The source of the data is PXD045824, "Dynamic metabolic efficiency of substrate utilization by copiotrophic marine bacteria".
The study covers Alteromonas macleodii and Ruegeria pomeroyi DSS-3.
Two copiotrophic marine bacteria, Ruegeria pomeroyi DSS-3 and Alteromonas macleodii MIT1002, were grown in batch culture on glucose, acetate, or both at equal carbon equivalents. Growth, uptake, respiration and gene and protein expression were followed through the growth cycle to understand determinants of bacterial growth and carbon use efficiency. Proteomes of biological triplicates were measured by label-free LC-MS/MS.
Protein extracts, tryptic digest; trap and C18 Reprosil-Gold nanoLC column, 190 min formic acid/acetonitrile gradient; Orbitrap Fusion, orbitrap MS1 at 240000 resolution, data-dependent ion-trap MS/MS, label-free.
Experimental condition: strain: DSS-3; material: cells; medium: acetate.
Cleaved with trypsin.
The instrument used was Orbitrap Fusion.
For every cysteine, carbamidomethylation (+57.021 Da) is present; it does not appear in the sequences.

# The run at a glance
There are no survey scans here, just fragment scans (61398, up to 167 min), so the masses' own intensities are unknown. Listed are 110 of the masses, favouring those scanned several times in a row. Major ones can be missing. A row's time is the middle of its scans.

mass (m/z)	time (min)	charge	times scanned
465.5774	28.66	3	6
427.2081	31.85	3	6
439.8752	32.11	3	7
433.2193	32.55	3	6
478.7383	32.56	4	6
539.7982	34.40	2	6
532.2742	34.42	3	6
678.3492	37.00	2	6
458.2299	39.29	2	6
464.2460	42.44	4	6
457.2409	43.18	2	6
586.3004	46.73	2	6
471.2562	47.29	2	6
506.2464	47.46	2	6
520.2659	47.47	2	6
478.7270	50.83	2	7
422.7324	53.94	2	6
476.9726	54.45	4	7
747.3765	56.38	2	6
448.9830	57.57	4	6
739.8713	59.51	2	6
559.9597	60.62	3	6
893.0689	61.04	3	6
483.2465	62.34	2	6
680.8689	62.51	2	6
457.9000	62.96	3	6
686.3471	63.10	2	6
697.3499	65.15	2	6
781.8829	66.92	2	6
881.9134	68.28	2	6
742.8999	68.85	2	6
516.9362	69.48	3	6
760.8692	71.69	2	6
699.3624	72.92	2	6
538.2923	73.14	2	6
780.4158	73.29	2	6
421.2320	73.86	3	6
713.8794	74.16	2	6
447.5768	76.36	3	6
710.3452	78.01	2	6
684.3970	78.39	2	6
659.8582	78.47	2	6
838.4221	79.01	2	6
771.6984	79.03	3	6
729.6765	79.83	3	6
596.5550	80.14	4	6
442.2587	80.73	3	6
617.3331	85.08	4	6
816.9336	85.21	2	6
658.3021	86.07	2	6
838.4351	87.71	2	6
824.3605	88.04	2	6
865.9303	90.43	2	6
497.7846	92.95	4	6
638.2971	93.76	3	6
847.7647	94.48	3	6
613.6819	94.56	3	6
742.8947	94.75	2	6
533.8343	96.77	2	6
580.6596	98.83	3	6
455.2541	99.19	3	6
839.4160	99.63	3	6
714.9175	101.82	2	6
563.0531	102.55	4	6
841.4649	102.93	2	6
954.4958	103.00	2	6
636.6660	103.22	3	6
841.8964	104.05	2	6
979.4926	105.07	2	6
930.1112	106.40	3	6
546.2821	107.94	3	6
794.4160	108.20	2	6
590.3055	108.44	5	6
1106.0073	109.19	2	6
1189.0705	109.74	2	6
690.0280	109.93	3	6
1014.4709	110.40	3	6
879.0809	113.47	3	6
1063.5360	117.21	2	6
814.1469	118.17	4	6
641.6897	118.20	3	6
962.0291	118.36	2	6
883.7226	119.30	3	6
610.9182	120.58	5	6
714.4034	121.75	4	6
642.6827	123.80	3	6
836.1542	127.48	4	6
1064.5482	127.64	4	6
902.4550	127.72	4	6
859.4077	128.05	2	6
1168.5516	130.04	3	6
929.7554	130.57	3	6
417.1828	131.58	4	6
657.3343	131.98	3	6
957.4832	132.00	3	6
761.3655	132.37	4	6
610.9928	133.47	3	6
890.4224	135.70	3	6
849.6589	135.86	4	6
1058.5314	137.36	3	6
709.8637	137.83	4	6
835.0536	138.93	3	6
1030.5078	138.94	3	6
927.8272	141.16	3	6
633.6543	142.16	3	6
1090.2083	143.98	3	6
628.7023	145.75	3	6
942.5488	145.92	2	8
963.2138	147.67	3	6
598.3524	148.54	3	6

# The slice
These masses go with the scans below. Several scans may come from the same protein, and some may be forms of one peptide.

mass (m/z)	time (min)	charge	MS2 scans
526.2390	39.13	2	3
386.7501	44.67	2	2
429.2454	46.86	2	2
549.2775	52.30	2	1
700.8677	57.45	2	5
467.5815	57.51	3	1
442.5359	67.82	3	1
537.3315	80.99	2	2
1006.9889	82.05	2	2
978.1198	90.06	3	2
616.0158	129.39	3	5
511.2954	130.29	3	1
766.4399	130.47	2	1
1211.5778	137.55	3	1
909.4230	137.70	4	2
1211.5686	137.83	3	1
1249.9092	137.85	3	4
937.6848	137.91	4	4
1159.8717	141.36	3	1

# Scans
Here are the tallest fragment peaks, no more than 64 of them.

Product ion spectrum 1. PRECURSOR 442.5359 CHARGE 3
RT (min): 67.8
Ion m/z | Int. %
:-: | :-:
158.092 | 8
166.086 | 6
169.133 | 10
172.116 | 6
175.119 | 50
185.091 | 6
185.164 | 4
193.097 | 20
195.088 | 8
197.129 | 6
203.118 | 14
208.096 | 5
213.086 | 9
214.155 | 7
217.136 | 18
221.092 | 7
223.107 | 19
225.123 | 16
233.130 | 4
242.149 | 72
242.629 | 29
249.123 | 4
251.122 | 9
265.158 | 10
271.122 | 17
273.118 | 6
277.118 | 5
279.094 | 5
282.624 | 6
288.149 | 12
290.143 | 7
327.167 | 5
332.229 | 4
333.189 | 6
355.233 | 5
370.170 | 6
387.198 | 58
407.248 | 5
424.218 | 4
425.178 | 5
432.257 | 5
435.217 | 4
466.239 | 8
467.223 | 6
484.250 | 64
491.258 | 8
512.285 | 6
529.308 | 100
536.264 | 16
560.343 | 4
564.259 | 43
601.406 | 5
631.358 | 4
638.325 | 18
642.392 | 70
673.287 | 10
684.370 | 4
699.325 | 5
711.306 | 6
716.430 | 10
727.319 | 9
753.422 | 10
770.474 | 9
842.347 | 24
Fragment ions: {"175.119": "y1", "290.143": "y2", "387.198": "y3", "484.250": "y4", "242.629": "y4^2", "288.149": "b2", "435.217": "b3", "564.259": "b4", "727.319": "b5", "842.347": "b6", "158.092": "y1-NH3", "273.118": "y2-NH3", "370.170": "y3-NH3", "466.239": "y4-H2O", "467.223": "y4-NH3", "271.122": "b2-NH3", "536.264": "a4", "699.325": "a5"}
Candidate: MRFEYDPPDR - 0.99

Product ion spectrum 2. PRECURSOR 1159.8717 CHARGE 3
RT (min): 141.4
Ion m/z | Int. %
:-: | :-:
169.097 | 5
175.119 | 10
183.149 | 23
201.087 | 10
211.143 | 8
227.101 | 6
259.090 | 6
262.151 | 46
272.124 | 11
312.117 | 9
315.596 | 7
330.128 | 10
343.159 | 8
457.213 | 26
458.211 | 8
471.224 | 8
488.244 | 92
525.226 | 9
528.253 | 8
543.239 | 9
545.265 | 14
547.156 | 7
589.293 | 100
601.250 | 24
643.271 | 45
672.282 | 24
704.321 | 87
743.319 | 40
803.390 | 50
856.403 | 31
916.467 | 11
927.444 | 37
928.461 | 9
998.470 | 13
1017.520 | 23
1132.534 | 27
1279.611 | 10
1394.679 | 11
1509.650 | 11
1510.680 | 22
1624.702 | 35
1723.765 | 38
Fragment ions: {"175.119": "y1", "262.151": "y2", "488.244": "y4", "589.293": "y5", "704.321": "y6", "803.390": "y7", "916.467": "y8", "1017.520": "y9", "1132.534": "y10", "1279.611": "y11", "1509.650": "y13", "1624.702": "y14", "1723.765": "y15", "259.090": "b2", "330.128": "b3", "601.250": "b6", "672.282": "b7", "743.319": "b8", "856.403": "b9", "927.444": "b10", "998.470": "b11", "471.224": "y4-NH3", "312.117": "b3-H2O", "169.097": "AP internal", "183.149": "PI-CO internal", "201.087": "EA internal", "211.143": "PI internal", "227.101": "PE internal", "272.124": "AEA internal", "343.159": "AEAA internal", "457.213": "PIMD internal", "643.271": "PIMDAD internal"}
Candidate: EEAEAAAALAAPIMDADIVDDDFDTLVDTPESR with an M+1 precursor - 0.99

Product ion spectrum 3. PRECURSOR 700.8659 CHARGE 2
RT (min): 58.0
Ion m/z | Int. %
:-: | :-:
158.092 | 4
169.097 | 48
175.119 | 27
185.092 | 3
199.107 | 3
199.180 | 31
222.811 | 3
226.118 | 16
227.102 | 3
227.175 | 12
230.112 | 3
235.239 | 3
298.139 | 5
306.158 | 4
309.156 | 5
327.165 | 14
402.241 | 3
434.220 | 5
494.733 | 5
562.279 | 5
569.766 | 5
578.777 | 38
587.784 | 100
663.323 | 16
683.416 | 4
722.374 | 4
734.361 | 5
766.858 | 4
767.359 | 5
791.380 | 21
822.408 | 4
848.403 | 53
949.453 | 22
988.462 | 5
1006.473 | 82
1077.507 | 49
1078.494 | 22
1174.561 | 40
Fragment ions: {"175.119": "y1", "306.158": "y2", "434.220": "y3", "562.279": "y4", "663.323": "y5", "734.361": "y6", "791.380": "y7", "848.403": "y8", "949.453": "y9", "1006.473": "y10", "1077.507": "y11", "1174.561": "y12", "587.784": "y12^2", "227.175": "b2", "158.092": "y1-NH3", "988.462": "y10-H2O", "494.733": "y10-H2O^2", "578.777": "y12-H2O^2", "199.180": "a2", "169.097": "PA internal", "226.118": "PAG internal", "230.112": "TQ internal", "327.165": "PAGT internal"}
Candidate: LIPAGTGGATQQMR - 0.99

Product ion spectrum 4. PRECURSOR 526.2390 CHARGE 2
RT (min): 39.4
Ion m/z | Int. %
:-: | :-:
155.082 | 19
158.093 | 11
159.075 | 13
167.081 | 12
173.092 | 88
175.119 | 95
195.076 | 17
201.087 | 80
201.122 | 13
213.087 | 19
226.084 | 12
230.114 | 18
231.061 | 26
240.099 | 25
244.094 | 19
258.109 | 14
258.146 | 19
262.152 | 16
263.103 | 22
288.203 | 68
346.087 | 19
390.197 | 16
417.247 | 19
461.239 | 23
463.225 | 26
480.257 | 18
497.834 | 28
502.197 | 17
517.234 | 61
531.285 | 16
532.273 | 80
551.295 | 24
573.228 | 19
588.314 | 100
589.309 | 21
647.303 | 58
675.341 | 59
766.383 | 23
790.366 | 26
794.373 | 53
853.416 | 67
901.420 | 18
Fragment ions: {"390.197": "y3", "461.239": "y4", "532.273": "y5", "647.303": "y6", "794.373": "y7", "258.109": "b2", "258.146": "y2-H2O", "240.099": "b2-H2O", "502.197": "b4-H2O", "573.228": "b5-H2O", "230.114": "a2", "517.234": "prec-H2O^2"}
Candidate: QEFDAANEK - 0.99

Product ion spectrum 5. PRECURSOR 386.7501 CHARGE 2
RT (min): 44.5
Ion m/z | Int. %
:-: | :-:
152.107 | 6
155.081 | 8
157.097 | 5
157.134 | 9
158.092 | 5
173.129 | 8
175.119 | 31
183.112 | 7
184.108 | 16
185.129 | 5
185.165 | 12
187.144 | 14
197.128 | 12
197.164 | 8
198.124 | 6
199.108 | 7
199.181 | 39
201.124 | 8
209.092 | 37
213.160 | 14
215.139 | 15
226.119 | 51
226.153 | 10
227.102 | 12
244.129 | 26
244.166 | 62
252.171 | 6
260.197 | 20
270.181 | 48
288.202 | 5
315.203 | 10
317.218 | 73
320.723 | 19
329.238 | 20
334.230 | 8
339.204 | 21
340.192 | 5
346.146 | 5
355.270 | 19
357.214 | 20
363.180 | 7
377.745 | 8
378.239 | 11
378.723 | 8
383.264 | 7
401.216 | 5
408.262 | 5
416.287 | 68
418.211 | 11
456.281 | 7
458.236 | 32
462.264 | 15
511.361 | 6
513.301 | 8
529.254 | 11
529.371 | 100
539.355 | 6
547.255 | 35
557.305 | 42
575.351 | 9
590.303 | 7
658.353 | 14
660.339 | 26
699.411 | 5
Fragment ions: {"260.197": "y2", "317.218": "y3", "416.287": "y4", "529.371": "y5", "329.238": "y6^2", "244.129": "b2", "357.214": "b3", "456.281": "b4", "513.301": "b5", "320.723": "y6-NH3^2", "226.119": "b2-H2O", "227.102": "b2-NH3", "339.204": "b3-H2O", "377.745": "prec-H2O^2", "378.239": "prec-NH3^2", "157.097": "VG internal", "185.165": "LV-CO internal", "213.160": "LV internal", "270.181": "LVG internal", "383.264": "LVGL internal"}
Candidate: DKLVGLK - 0.99

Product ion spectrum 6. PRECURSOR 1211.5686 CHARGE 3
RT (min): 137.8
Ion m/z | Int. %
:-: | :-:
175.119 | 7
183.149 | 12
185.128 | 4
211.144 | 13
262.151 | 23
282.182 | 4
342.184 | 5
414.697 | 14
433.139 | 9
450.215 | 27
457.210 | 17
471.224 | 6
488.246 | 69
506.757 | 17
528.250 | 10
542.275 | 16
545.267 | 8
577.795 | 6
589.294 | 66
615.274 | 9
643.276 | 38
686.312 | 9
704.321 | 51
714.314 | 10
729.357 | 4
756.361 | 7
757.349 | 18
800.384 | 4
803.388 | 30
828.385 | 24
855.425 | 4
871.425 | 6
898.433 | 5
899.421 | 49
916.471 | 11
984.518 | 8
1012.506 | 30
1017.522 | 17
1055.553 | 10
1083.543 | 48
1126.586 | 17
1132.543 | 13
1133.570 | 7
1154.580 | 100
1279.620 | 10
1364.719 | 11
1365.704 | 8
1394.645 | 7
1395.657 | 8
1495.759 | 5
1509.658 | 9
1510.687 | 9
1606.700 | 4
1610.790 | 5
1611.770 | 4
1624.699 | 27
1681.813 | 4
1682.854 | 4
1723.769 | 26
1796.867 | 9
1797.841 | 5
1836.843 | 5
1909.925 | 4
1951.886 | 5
Fragment ions: {"175.119": "y1", "262.151": "y2", "488.246": "y4", "589.294": "y5", "704.321": "y6", "803.388": "y7", "916.471": "y8", "1017.522": "y9", "1132.543": "y10", "1279.620": "y11", "1394.645": "y12", "1509.658": "y13", "1624.699": "y14", "1723.769": "y15", "1836.843": "y16", "1951.886": "y17", "615.274": "b5", "686.312": "b6", "757.349": "b7", "828.385": "b8", "414.697": "b8^2", "899.421": "b9", "450.215": "b9^2", "1012.506": "b10", "506.757": "b10^2", "1083.543": "b11", "542.275": "b11^2", "1154.580": "b12", "577.795": "b12^2", "1364.719": "b14", "1495.759": "b15", "1610.790": "b16", "1681.813": "b17", "1909.925": "b19", "471.224": "y4-NH3", "1606.700": "y14-H2O", "729.357": "a7", "871.425": "a9", "1055.553": "a11", "1126.586": "a12", "183.149": "PI-CO internal", "185.128": "AL internal", "211.144": "PI internal", "282.182": "API internal", "342.184": "PIM internal", "433.139": "MDAD internal", "457.210": "PIMD internal", "528.250": "PIMDA internal", "643.276": "PIMDAD internal", "1395.657": "y12 iso1"}
Candidate: REEAEAAAALAAPIMDADIVDDDFDTLVDTPESR - 0.99

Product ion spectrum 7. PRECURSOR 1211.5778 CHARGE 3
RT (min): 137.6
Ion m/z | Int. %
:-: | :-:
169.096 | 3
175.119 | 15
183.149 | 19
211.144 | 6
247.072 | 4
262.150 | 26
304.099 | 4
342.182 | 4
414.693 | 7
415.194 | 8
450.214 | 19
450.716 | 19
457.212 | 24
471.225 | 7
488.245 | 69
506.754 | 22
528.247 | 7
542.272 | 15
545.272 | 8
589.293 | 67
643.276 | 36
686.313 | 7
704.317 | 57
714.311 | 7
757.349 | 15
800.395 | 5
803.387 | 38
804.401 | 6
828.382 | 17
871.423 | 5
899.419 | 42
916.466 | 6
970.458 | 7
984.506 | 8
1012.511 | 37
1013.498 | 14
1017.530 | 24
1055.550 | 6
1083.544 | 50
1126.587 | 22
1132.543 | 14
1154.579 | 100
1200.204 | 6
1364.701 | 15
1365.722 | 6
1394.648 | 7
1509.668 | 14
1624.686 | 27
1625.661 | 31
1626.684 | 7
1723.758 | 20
The same precursor as scan 6 and at about the same time. Shared peaks include that scan's y7, y8, y9, y10, y12, y13, y14 and y15.
Fragment ions: {"175.119": "y1", "262.150": "y2", "488.245": "y4", "589.293": "y5", "704.317": "y6", "803.387": "y7", "916.466": "y8", "1017.530": "y9", "1132.543": "y10", "1394.648": "y12", "1509.668": "y13", "1624.686": "y14", "1723.758": "y15", "415.194": "b3", "686.313": "b6", "757.349": "b7", "828.382": "b8", "414.693": "b8^2", "899.419": "b9", "450.214": "b9^2", "1012.511": "b10", "506.754": "b10^2", "1083.544": "b11", "542.272": "b11^2", "1154.579": "b12", "1364.701": "b14", "471.225": "y4-NH3", "871.423": "a9", "984.506": "a10", "1055.550": "a11", "1126.587": "a12", "169.096": "AP internal", "183.149": "PI-CO internal", "211.144": "PI internal", "247.072": "MD internal", "342.182": "PIM internal", "457.212": "PIMD internal", "528.247": "PIMDA internal", "643.276": "PIMDAD internal", "450.716": "b9^2 iso1"}
Candidate: REEAEAAAALAAPIMDADIVDDDFDTLVDTPESR - 0.90

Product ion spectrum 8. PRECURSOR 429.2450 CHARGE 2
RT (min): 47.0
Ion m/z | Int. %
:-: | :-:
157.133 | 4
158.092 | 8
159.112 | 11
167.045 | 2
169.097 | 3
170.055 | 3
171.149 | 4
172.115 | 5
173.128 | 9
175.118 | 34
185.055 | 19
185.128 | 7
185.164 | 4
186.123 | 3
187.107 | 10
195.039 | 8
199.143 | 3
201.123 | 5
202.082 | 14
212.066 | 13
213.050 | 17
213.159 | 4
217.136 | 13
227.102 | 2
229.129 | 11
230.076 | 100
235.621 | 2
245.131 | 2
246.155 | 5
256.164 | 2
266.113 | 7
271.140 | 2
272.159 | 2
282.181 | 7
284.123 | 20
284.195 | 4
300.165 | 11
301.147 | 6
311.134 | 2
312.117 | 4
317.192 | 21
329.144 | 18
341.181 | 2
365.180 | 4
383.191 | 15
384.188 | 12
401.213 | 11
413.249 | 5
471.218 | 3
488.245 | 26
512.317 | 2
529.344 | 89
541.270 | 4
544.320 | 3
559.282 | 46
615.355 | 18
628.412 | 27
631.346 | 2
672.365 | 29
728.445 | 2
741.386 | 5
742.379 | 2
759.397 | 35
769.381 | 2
Fragment ions: {"175.118": "y1", "246.155": "y2", "317.192": "y3", "529.344": "y5", "628.412": "y6", "230.076": "b2", "329.144": "b3", "158.092": "y1-NH3", "229.129": "y2-NH3", "300.165": "y3-NH3", "413.249": "y4-NH3", "512.317": "y5-NH3", "212.066": "b2-H2O", "213.050": "b2-NH3", "311.134": "b3-H2O", "312.117": "b3-NH3", "202.082": "a2", "301.147": "a3", "157.133": "IA-CO internal", "171.149": "VV-CO internal", "185.128": "IA internal", "185.164": "VI-CO internal", "199.143": "VV internal", "213.159": "VI internal", "256.164": "IAA internal", "284.195": "VIA internal"}
Candidate: DNVVIAAR - 0.99
Another precursor seems to contribute: VSLASPER (2+, m/z 429.74): b2 187.107, y3 401.213, y4 488.245, y5 559.282, y6 672.365, y7 759.397

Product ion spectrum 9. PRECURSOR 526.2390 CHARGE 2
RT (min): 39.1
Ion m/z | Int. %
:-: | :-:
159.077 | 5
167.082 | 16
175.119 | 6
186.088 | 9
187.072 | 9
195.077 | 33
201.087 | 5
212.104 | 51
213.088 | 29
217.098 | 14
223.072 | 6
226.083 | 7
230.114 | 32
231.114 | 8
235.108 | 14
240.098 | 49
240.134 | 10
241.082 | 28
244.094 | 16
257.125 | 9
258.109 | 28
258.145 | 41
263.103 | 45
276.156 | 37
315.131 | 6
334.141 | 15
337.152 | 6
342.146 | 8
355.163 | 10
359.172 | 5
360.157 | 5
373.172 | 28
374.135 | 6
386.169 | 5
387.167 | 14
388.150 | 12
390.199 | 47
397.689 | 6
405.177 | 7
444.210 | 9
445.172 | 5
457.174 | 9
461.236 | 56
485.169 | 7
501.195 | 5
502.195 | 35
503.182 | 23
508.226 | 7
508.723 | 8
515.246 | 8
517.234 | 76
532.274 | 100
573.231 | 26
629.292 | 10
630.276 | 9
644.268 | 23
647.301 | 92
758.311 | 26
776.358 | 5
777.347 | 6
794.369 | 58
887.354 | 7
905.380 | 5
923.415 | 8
The same precursor as scan 4 and at about the same time. Recurring here: scan 4's b2, y3, y4, y5, y6 and y7.
Fragment ions: {"276.156": "y2", "390.199": "y3", "461.236": "y4", "532.274": "y5", "647.301": "y6", "794.369": "y7", "397.689": "y7^2", "923.415": "y8", "258.109": "b2", "405.177": "b3", "258.145": "y2-H2O", "373.172": "y3-NH3", "444.210": "y4-NH3", "515.246": "y5-NH3", "629.292": "y6-H2O", "630.276": "y6-NH3", "776.358": "y7-H2O", "777.347": "y7-NH3", "240.098": "b2-H2O", "241.082": "b2-NH3", "387.167": "b3-H2O", "388.150": "b3-NH3", "502.195": "b4-H2O", "503.182": "b4-NH3", "573.231": "b5-H2O", "644.268": "b6-H2O", "758.311": "b7-H2O", "887.354": "b8-H2O", "230.114": "a2", "517.234": "prec-H2O^2", "159.077": "DA-CO internal", "186.088": "AN internal", "187.072": "DA internal", "226.083": "NE-H2O internal", "235.108": "FD-CO internal", "244.094": "NE internal", "257.125": "AAN internal", "263.103": "FD internal", "315.131": "ANE internal", "334.141": "FDA internal", "386.169": "AANE internal"}
Candidate: QEFDAANEK - 0.99

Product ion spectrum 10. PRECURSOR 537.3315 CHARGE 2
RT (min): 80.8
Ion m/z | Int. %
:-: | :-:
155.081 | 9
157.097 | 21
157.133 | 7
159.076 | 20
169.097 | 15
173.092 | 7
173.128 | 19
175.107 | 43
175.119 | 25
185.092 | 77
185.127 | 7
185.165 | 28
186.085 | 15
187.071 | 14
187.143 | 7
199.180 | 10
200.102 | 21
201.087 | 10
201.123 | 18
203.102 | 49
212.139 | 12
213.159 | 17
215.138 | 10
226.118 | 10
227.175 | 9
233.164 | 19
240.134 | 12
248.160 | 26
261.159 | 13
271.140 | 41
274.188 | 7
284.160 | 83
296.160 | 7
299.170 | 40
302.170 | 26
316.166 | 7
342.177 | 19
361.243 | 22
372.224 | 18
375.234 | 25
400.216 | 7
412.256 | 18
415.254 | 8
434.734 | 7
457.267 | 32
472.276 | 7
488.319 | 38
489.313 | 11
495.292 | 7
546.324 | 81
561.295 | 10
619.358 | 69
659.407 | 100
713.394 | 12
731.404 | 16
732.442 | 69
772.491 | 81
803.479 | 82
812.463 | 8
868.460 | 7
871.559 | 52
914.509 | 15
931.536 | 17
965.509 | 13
Fragment ions: {"248.160": "y2", "361.243": "y3", "546.324": "y5", "659.407": "y6", "772.491": "y7", "871.559": "y8", "203.102": "b2", "302.170": "b3", "415.254": "b4", "472.276": "y4-NH3", "185.092": "b2-H2O", "284.160": "b3-H2O", "175.107": "a2", "173.128": "TV-CO internal", "185.165": "VI-CO internal", "186.085": "GQ internal", "187.143": "LT-CO internal", "199.180": "IL-CO internal", "201.123": "TV internal", "213.159": "VI internal", "215.138": "LT internal", "227.175": "IL internal", "299.170": "LGQ internal", "400.216": "GQLT internal", "412.256": "ILGQ internal"}
Candidate: TTVILGQLTK - 0.99
Another precursor seems to contribute: AAQALMLTVR (2+, m/z 537.31): y1 175.119, b3 271.140, y2 274.188, b4 342.177, y3 375.234, y4 488.319, y5 619.358, y6 732.442, y7 803.479, y8 931.536

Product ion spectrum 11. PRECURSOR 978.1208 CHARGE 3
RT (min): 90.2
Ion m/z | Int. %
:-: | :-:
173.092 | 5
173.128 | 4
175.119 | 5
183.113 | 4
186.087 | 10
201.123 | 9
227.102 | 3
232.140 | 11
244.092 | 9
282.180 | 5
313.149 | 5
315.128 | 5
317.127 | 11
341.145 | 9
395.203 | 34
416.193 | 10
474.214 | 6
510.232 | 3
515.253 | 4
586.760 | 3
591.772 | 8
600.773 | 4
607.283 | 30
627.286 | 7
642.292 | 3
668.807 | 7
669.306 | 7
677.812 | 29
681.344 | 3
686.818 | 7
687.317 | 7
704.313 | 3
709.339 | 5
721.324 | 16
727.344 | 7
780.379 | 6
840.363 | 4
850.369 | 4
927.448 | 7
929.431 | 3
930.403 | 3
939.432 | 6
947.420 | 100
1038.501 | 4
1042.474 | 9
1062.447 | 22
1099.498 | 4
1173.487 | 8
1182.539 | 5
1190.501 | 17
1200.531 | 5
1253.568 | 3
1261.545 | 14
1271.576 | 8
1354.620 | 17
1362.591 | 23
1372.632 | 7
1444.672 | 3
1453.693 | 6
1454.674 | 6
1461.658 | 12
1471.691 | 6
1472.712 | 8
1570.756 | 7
Fragment ions: {"175.119": "y1", "232.140": "y2", "395.203": "y3", "510.232": "y4", "607.283": "y5", "721.324": "y6", "850.369": "y7", "947.420": "y8", "474.214": "y8^2", "1062.447": "y9", "1190.501": "y10", "1261.545": "y11", "1362.591": "y12", "1461.658": "y13", "186.087": "b2", "317.127": "b3", "416.193": "b4", "709.339": "b7", "780.379": "b8", "927.448": "b9", "1042.474": "b10", "1099.498": "b11", "1200.531": "b12", "600.773": "b12^2", "1271.576": "b13", "1372.632": "b14", "686.818": "b14^2", "1471.691": "b15", "1570.756": "b16", "930.403": "y8-NH3", "1173.487": "y10-NH3", "1182.539": "b12-H2O", "591.772": "b12-H2O^2", "1253.568": "b13-H2O", "627.286": "b13-H2O^2", "1354.620": "b14-H2O", "677.812": "b14-H2O^2", "1453.693": "b15-H2O", "1454.674": "b15-NH3", "727.344": "b15-H2O^2", "681.344": "a7", "173.092": "TA internal", "173.128": "TV-CO internal", "183.113": "TV-H2O internal", "201.123": "TV internal", "227.102": "PE internal", "244.092": "QD internal", "315.128": "AQD internal", "341.145": "QDP internal", "687.317": "b14^2 iso1"}
Candidate: ANMVVGHAFDGTATVVTAQDPENPDYGR - 0.99

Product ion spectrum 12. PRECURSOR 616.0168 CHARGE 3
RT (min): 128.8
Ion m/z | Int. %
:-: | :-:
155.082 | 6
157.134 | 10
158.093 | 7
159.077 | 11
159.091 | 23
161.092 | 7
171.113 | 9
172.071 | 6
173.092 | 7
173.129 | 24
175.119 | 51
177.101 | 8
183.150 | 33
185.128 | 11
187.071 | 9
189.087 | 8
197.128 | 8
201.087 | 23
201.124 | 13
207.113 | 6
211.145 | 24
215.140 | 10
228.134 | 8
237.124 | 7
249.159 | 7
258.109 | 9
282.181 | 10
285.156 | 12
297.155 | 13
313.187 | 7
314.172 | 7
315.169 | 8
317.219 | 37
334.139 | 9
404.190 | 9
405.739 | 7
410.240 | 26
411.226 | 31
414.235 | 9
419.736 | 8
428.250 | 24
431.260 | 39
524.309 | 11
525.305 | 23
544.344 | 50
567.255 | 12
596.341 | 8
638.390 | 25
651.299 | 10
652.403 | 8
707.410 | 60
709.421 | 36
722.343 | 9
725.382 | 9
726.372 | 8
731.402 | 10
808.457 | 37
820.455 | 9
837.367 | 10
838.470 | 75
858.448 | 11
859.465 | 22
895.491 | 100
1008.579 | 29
Fragment ions: {"317.219": "y3", "431.260": "y4", "544.344": "y5", "707.410": "y6", "808.457": "y7", "895.491": "y8", "1008.579": "y9", "187.071": "b2", "315.169": "b3", "428.250": "b4", "525.305": "b5", "638.390": "b6", "709.421": "b7", "838.470": "b8", "419.736": "b8^2", "414.235": "y4-NH3", "297.155": "b3-H2O", "410.240": "b4-H2O", "411.226": "b4-NH3", "820.455": "b8-H2O", "159.077": "a2", "157.134": "LA-CO internal", "161.092": "ST-CO internal", "171.113": "GL internal", "172.071": "NG internal", "173.092": "AE-CO internal", "173.129": "IS-CO internal", "183.150": "LP-CO internal", "185.128": "LA internal", "189.087": "ST internal", "201.087": "AE internal", "201.124": "IS internal", "211.145": "LP internal", "228.134": "LN internal", "282.181": "PLA internal", "285.156": "LNG internal", "314.172": "LAE internal", "524.309": "PLAEI internal"}
Candidate: ADKLPLAEISTYLNGLK - 0.99

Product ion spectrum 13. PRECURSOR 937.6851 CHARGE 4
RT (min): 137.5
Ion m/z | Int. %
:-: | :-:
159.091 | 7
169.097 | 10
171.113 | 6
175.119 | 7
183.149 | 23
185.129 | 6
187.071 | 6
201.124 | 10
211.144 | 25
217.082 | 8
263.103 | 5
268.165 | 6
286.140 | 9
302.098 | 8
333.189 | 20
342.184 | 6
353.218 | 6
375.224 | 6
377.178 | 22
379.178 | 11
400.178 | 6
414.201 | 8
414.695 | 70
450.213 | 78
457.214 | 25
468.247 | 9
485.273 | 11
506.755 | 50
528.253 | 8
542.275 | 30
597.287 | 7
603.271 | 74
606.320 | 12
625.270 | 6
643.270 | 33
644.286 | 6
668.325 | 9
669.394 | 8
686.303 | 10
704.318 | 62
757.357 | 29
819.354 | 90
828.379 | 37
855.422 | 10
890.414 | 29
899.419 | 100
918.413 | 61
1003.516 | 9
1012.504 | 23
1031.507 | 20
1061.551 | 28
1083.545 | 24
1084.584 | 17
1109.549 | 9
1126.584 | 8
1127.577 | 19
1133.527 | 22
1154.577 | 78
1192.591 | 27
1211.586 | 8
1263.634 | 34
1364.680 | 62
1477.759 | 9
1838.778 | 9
Against scan 7, the neutral mass is about 115.00 Da heavier. Recurring here: that scan's b8^2, b9, b9^2, b10, b10^2, b11, b11^2 and b12. Shifted by that mass: scan 7's y15 to 1838.778 (y16 here).
Fragment ions: {"377.178": "y3", "603.271": "y5", "704.318": "y6", "819.354": "y7", "918.413": "y8", "1031.507": "y9", "1838.778": "y16", "686.303": "b6", "757.357": "b7", "379.178": "b7^2", "828.379": "b8", "414.695": "b8^2", "899.419": "b9", "450.213": "b9^2", "1012.504": "b10", "506.755": "b10^2", "1083.545": "b11", "542.275": "b11^2", "1154.577": "b12", "1477.759": "b15-H2O", "890.414": "b18-NH3^2", "1126.584": "a12", "169.097": "AP internal", "183.149": "PI-CO internal", "185.129": "AL internal", "187.071": "DA internal", "211.144": "PI internal", "217.082": "DT internal", "263.103": "DF internal", "302.098": "DAD internal", "342.184": "PIM internal", "353.218": "LAAP internal", "457.214": "PIMD internal", "643.270": "PIMDAD internal"}
Candidate: REEAEAAAALAAPIMDADIVDDDFDTLVDTPESRD - 0.90

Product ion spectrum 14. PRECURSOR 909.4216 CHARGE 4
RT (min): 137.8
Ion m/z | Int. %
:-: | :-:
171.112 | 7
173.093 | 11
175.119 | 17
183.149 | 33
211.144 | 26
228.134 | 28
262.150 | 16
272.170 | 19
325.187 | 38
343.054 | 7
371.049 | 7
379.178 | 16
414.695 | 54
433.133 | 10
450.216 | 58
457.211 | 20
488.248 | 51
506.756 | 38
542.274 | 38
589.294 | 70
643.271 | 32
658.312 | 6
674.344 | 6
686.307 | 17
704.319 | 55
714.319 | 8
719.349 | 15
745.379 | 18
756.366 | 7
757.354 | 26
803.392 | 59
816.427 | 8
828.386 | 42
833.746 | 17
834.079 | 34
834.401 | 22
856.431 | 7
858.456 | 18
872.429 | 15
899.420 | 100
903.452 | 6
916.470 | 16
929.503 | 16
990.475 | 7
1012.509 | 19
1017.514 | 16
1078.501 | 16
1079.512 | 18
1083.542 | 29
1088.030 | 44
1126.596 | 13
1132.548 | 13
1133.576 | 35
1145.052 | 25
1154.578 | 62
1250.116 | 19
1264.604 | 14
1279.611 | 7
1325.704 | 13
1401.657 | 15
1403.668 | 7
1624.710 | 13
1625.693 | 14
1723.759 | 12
Fragment ions: {"175.119": "y1", "262.150": "y2", "488.248": "y4", "589.294": "y5", "704.319": "y6", "803.392": "y7", "916.470": "y8", "1017.514": "y9", "1132.548": "y10", "1279.611": "y11", "1624.710": "y14", "1723.759": "y15", "686.307": "b6", "757.354": "b7", "379.178": "b7^2", "828.386": "b8", "414.695": "b8^2", "899.420": "b9", "450.216": "b9^2", "1012.509": "b10", "506.756": "b10^2", "1083.542": "b11", "542.274": "b11^2", "1154.578": "b12", "674.344": "b14-NH3^2", "658.312": "a6", "183.149": "PI-CO internal", "211.144": "PI internal", "457.211": "PIMD internal", "643.271": "PIMDAD internal"}
Candidate: REEAEAAAALAAPIMDADIVDDDFDTLVDTPESR with an M+2 precursor - 0.90

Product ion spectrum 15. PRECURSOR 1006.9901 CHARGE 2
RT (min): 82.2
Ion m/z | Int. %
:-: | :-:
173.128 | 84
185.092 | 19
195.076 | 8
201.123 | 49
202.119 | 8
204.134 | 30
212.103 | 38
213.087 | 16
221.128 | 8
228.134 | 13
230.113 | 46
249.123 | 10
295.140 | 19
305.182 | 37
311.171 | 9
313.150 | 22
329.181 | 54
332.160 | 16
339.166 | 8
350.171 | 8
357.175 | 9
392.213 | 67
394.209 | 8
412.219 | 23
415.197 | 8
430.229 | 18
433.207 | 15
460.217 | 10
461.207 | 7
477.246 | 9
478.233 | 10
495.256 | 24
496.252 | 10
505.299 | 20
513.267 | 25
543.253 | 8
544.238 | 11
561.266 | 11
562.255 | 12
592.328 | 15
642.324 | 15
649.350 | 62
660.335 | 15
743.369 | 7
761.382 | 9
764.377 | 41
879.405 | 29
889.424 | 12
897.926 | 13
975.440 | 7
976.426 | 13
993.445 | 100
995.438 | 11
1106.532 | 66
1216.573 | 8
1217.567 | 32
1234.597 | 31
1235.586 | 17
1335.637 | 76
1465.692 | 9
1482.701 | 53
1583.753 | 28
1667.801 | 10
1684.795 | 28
Fragment ions: {"204.134": "y2", "305.182": "y3", "392.213": "y4", "505.299": "y5", "592.328": "y6", "649.350": "y7", "764.377": "y8", "879.405": "y9", "993.445": "y10", "1106.532": "y11", "1234.597": "y12", "1335.637": "y13", "1482.701": "y14", "1583.753": "y15", "1684.795": "y16", "201.123": "b2", "329.181": "b3", "430.229": "b4", "975.440": "y10-H2O", "976.426": "y10-NH3", "1216.573": "y12-H2O", "1217.567": "y12-NH3", "897.926": "y17-H2O^2", "311.171": "b3-H2O", "412.219": "b4-H2O", "513.267": "b5-H2O", "660.335": "b6-H2O", "761.382": "b7-H2O", "173.128": "a2", "202.119": "QT-CO internal", "212.103": "QT-H2O internal", "221.128": "TF-CO internal", "228.134": "VQ internal", "230.113": "QT internal", "249.123": "TF internal", "332.160": "TTF-H2O internal", "350.171": "TTF internal", "478.233": "QTTF internal"}
Candidate: TVQTTFTQINDDGSLSTGK - 0.99

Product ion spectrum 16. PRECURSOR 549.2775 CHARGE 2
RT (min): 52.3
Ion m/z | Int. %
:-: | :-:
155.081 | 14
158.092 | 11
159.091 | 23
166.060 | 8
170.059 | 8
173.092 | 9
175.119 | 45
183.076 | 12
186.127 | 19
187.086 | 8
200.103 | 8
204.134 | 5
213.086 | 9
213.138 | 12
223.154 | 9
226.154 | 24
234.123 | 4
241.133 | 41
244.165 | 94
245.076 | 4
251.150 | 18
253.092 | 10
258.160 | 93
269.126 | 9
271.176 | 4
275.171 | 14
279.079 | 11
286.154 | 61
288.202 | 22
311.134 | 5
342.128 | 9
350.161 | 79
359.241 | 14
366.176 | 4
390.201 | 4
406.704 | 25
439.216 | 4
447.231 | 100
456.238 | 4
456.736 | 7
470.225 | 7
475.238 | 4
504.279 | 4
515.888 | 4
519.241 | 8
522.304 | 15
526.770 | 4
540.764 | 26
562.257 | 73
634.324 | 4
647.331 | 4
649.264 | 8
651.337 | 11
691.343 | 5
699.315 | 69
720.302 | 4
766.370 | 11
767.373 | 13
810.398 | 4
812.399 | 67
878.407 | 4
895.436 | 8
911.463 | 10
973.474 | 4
Fragment ions: {"175.119": "y1", "447.231": "y5", "562.257": "y6", "699.315": "y7", "350.161": "y7^2", "812.399": "y8", "406.704": "y8^2", "911.463": "y9", "456.238": "y9^2", "286.154": "b2", "158.092": "y1-NH3", "258.160": "a2", "540.764": "prec-NH3^2", "223.154": "IH-CO internal", "251.150": "IH internal", "253.092": "HD internal", "366.176": "IHD internal", "159.091": "imm. W"}
Candidate: WVIHDGAGSR - 0.99
Another precursor seems to contribute: VPDECAYYKEDAGK (3+, m/z 548.91): y2 204.134, y3 275.171, y4 390.201, y5 519.241, y6 647.331, y7 810.398

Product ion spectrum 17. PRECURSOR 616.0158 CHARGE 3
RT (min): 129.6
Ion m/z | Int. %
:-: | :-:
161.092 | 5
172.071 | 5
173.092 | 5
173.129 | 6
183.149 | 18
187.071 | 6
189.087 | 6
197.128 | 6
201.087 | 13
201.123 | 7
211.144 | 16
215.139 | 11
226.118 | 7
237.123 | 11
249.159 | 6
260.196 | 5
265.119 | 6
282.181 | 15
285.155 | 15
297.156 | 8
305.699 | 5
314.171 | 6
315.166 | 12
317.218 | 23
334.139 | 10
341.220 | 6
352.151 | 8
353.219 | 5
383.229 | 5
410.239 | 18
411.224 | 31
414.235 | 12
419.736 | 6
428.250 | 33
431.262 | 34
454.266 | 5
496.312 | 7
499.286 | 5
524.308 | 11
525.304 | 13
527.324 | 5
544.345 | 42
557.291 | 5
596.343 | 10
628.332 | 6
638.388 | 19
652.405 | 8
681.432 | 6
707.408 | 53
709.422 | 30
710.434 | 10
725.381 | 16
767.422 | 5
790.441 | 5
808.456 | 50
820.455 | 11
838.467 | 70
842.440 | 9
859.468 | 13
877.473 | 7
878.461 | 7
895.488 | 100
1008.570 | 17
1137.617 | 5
The same precursor as scan 12. Recurring here: scan 12's b8^2, y3, y4, y5, y6, y7, y8 and y9.
Fragment ions: {"260.196": "y2", "317.218": "y3", "431.262": "y4", "544.345": "y5", "707.408": "y6", "808.456": "y7", "895.488": "y8", "1008.570": "y9", "1137.617": "y10", "187.071": "b2", "315.166": "b3", "428.250": "b4", "525.304": "b5", "638.388": "b6", "709.422": "b7", "838.467": "b8", "419.736": "b8^2", "414.235": "y4-NH3", "527.324": "y5-NH3", "790.441": "y7-H2O", "877.473": "y8-H2O", "878.461": "y8-NH3", "297.156": "b3-H2O", "410.239": "b4-H2O", "411.224": "b4-NH3", "820.455": "b8-H2O", "681.432": "a7", "161.092": "ST-CO internal", "172.071": "NG internal", "173.092": "AE-CO internal", "173.129": "IS-CO internal", "183.149": "LP-CO internal", "189.087": "ST internal", "201.087": "AE internal", "201.123": "IS internal", "211.144": "LP internal", "237.123": "TY-CO internal", "265.119": "TY internal", "282.181": "PLA internal", "285.155": "LNG internal", "314.171": "LAE internal", "334.139": "STY-H2O internal", "352.151": "STY internal", "454.266": "DKLP internal", "524.308": "PLAEI internal"}
Candidate: ADKLPLAEISTYLNGLK - 0.99

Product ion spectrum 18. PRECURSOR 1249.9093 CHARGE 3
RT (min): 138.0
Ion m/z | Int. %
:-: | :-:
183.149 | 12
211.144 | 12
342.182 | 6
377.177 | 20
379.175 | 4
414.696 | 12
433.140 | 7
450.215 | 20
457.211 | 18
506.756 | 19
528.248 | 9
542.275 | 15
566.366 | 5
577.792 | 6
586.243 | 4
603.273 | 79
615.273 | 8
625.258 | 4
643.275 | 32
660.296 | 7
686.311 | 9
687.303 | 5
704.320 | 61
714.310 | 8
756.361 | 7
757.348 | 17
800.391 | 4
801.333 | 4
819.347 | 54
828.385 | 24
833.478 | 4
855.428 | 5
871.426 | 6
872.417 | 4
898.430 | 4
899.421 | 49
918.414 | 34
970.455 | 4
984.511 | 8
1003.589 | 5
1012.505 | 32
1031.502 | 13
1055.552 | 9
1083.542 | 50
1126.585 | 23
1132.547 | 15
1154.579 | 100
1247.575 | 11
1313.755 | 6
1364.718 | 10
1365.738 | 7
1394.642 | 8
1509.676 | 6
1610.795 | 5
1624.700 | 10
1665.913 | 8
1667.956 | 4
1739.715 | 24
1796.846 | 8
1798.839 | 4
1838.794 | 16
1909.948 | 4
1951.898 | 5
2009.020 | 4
Same neutral mass as scan 13, in a different charge state and at about the same time. Recurring here: scan 13's b12, y3, y5, y6, y7, y8, y9 and y16.
Fragment ions: {"377.177": "y3", "603.273": "y5", "704.320": "y6", "819.347": "y7", "918.414": "y8", "1031.502": "y9", "1132.547": "y10", "1247.575": "y11", "1394.642": "y12", "1509.676": "y13", "1624.700": "y14", "1739.715": "y15", "1838.794": "y16", "615.273": "b5", "686.311": "b6", "757.348": "b7", "379.175": "b7^2", "828.385": "b8", "414.696": "b8^2", "899.421": "b9", "450.215": "b9^2", "1012.505": "b10", "506.756": "b10^2", "1083.542": "b11", "542.275": "b11^2", "1154.579": "b12", "577.792": "b12^2", "1364.718": "b14", "1610.795": "b16", "1796.846": "b18", "1909.948": "b19", "586.243": "y5-NH3", "801.333": "y7-H2O", "1798.839": "b34-H2O^2", "800.391": "a8", "871.426": "a9", "984.511": "a10", "1055.552": "a11", "1126.585": "a12", "183.149": "PI-CO internal", "211.144": "PI internal", "342.182": "PIM internal", "433.140": "MDAD internal", "457.211": "PIMD internal", "528.248": "PIMDA internal", "643.275": "PIMDAD internal"}
Candidate: REEAEAAAALAAPIMDADIVDDDFDTLVDTPESRD - 0.99

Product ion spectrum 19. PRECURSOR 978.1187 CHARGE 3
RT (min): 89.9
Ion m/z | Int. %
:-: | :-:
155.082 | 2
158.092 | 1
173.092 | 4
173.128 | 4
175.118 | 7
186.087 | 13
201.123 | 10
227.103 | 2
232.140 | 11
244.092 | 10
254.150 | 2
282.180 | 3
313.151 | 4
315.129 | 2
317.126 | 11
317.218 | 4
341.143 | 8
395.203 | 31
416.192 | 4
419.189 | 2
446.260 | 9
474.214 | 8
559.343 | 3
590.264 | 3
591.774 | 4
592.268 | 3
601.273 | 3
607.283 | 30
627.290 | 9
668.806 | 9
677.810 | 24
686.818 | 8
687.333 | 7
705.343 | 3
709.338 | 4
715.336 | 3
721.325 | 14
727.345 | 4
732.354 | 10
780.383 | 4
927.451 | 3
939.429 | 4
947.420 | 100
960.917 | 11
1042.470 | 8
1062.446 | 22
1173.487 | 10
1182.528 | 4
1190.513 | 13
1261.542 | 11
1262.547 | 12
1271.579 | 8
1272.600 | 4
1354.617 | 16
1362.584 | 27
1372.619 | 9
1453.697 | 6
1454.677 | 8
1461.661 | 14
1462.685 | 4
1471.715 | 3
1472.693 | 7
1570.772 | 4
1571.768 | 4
The same precursor as scan 11 and at about the same time. Recurring here: scan 11's y6, y8, y8^2, y9, y10, y11, y12 and y13.
Fragment ions: {"175.118": "y1", "232.140": "y2", "395.203": "y3", "607.283": "y5", "721.325": "y6", "947.420": "y8", "474.214": "y8^2", "1062.446": "y9", "1190.513": "y10", "1261.542": "y11", "1362.584": "y12", "1461.661": "y13", "186.087": "b2", "317.126": "b3", "416.192": "b4", "709.338": "b7", "780.383": "b8", "927.451": "b9", "1042.470": "b10", "1271.579": "b13", "1372.619": "b14", "686.818": "b14^2", "1471.715": "b15", "1570.772": "b16", "590.264": "y5-NH3", "1173.487": "y10-NH3", "1182.528": "b12-H2O", "591.774": "b12-H2O^2", "592.268": "b12-NH3^2", "627.290": "b13-H2O^2", "1354.617": "b14-H2O", "677.810": "b14-H2O^2", "1453.697": "b15-H2O", "1454.677": "b15-NH3", "727.345": "b15-H2O^2", "158.092": "a2", "155.082": "TA-H2O internal", "173.092": "TA internal", "173.128": "TV-CO internal", "201.123": "TV internal", "227.103": "PE internal", "244.092": "QD internal", "315.129": "AQD internal", "341.143": "QDP internal", "1262.547": "y11 iso1", "1571.768": "b16 iso1"}
Candidate: ANMVVGHAFDGTATVVTAQDPENPDYGR - 0.99

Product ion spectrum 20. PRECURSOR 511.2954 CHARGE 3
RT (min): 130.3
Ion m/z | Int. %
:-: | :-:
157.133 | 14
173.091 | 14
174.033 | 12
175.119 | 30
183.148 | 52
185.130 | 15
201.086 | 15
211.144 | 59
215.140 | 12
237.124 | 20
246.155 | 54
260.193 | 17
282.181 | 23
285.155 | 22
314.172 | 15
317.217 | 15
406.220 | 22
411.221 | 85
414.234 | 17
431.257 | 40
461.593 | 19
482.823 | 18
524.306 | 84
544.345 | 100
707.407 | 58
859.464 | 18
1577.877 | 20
Compared with scan 17, the neutral mass is about 314.16 Da lighter. The peaks in common include scan 17's y2, y3, y4, y5 and y6. Shifted by that mass: that scan's b5 to 211.144 (b2 here), b8 to 524.306 (b5 here).
Fragment ions: {"260.193": "y2", "317.217": "y3", "431.257": "y4", "544.345": "y5", "707.407": "y6", "211.144": "b2", "524.306": "b5", "414.234": "y4-NH3", "183.148": "a2", "157.133": "LA-CO internal", "173.091": "AE-CO internal", "185.130": "LA internal", "201.086": "AE internal", "282.181": "PLA internal", "285.155": "LNG internal", "314.172": "LAE internal", "411.221": "PLAE internal"}
Candidate: LPLAEISTYLNGLK - 0.99

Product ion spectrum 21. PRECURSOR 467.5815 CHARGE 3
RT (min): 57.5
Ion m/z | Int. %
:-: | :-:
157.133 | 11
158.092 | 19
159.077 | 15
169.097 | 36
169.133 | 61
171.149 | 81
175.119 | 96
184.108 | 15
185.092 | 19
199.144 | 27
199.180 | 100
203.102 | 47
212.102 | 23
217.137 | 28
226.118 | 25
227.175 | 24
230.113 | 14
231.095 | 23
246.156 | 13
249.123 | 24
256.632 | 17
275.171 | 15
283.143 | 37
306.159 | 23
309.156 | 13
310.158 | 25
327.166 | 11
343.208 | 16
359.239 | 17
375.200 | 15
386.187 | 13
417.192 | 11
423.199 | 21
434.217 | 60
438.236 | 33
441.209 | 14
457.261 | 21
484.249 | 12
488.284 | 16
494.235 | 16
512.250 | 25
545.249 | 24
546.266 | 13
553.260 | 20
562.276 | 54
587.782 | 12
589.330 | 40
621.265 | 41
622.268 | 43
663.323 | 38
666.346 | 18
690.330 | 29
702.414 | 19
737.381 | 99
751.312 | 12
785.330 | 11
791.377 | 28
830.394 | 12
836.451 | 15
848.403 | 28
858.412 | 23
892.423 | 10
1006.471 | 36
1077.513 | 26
Same neutral mass as scan 3, in a different charge state and at about the same time. Shared peaks include that scan's y3, y4, y5, y7, y8, y10, y11 and y12^2.
Fragment ions: {"175.119": "y1", "306.159": "y2", "434.217": "y3", "562.276": "y4", "663.323": "y5", "791.377": "y7", "848.403": "y8", "1006.471": "y10", "1077.513": "y11", "587.782": "y12^2", "227.175": "b2", "158.092": "y1-NH3", "417.192": "y3-NH3", "545.249": "y4-NH3", "830.394": "y8-H2O", "199.180": "a2", "212.102": "AGT-H2O internal", "226.118": "PAG internal", "230.113": "AGT internal", "327.166": "PAGT internal", "441.209": "PAGTGG internal"}
Candidate: LIPAGTGGATQQMR - 0.99
Another precursor seems to contribute: VVAIDYGAK (2+, m/z 468.26): b2 199.144, y3 275.171, y4 438.236, y5 553.260, y6 666.346, y7 737.381, y8 836.451

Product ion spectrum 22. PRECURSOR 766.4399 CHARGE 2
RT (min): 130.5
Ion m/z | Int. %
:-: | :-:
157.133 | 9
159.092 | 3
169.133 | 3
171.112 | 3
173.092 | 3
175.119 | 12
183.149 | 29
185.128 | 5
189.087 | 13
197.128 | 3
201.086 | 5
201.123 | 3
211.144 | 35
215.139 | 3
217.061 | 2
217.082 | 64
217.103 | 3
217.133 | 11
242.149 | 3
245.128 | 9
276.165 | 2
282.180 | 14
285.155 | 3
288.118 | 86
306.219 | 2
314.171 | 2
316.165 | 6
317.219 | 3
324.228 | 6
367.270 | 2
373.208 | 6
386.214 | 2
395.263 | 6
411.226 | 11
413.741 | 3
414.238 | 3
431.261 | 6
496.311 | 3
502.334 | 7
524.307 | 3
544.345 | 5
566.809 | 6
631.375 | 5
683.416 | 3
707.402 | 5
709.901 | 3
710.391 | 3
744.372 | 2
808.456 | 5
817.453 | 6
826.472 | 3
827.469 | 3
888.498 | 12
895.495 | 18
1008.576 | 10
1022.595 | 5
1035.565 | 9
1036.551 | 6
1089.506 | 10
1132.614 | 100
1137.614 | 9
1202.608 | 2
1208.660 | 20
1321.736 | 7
The same neutral mass as scan 20, in a different charge state and at about the same time. Shared peaks include scan 20's b2, b5, y3, y4, y5 and y6.
Fragment ions: {"317.219": "y3", "431.261": "y4", "544.345": "y5", "707.402": "y6", "808.456": "y7", "895.495": "y8", "1008.576": "y9", "1137.614": "y10", "1208.660": "y11", "1321.736": "y12", "709.901": "y13^2", "211.144": "b2", "324.228": "b3", "395.263": "b4", "524.307": "b5", "414.238": "y4-NH3", "306.219": "b3-H2O", "183.149": "a2", "367.270": "a4", "496.311": "a5", "282.180": "PLA internal", "285.155": "LNG internal", "314.171": "LAE internal", "411.226": "PLAE internal"}
Candidate: LPLAEISTYLNGLK - 0.99
Another precursor seems to contribute: SEAIPFAWELITR (2+, m/z 766.91): y1 175.119, b2 217.082, y2 276.165, b3 288.118, y4 502.334, y5 631.375, y6 817.453, y7 888.498, y8 1035.565, y9 1132.614

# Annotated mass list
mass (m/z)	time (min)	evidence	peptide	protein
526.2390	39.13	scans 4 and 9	QEFDAANEK	rpoC
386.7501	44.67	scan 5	DKLVGLK	rpoC
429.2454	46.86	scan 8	DNVVIAAR	rpoC
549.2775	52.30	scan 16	WVIHDGAGSR	Outer membrane lipoprotein carrier protein LolA, putative (Q5LMZ7)
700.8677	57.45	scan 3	LIPAGTGGATQQMR	rpoC
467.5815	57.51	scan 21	LIPAGTGGATQQMR	rpoC
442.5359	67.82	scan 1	MRFEYDPPDR	Outer membrane lipoprotein carrier protein LolA, putative (Q5LMZ7)
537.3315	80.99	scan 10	TTVILGQLTK	Outer membrane lipoprotein carrier protein LolA, putative (Q5LMZ7)
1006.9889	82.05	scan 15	TVQTTFTQINDDGSLSTGK	Outer membrane lipoprotein carrier protein LolA, putative (Q5LMZ7)
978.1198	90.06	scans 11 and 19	ANMVVGHAFDGTATVVTAQDPENPDYGR	Outer membrane lipoprotein carrier protein LolA, putative (Q5LMZ7)
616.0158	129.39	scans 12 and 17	ADKLPLAEISTYLNGLK	Outer membrane lipoprotein carrier protein LolA, putative (Q5LMZ7)
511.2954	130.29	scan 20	LPLAEISTYLNGLK	Outer membrane lipoprotein carrier protein LolA, putative (Q5LMZ7)
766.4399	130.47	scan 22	LPLAEISTYLNGLK	Outer membrane lipoprotein carrier protein LolA, putative (Q5LMZ7)
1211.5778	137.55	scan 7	REEAEAAAALAAPIMDADIVDDDFDTLVDTPESR	rpoC
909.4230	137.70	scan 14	REEAEAAAALAAPIMDADIVDDDFDTLVDTPESR with an M+2 precursor	rpoC
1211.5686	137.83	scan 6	REEAEAAAALAAPIMDADIVDDDFDTLVDTPESR	rpoC
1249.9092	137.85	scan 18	REEAEAAAALAAPIMDADIVDDDFDTLVDTPESRD	rpoC
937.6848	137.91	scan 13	REEAEAAAALAAPIMDADIVDDDFDTLVDTPESRD	rpoC
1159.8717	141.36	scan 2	EEAEAAAALAAPIMDADIVDDDFDTLVDTPESR with an M+1 precursor	rpoC

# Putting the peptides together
- Scans 1, 10, 11, 12, 15, 16, 17, 19, 20 and 22: 7 peptides of Outer membrane lipoprotein carrier protein LolA, putative (SPO3415, Q5LMZ7). These scans cover residues 20-55, 64-73, 117-144 and 159-178 of its 198 residues.
- Scans 2, 3, 4, 5, 6, 7, 8, 9, 13, 14, 18 and 21: 7 peptides of DNA-directed RNA polymerase subunit beta' (rpoC, Q5LMQ6). These scans cover residues 1278-1286, 1337-1343, 1351-1364 and 1371-1413 of its 1413 residues.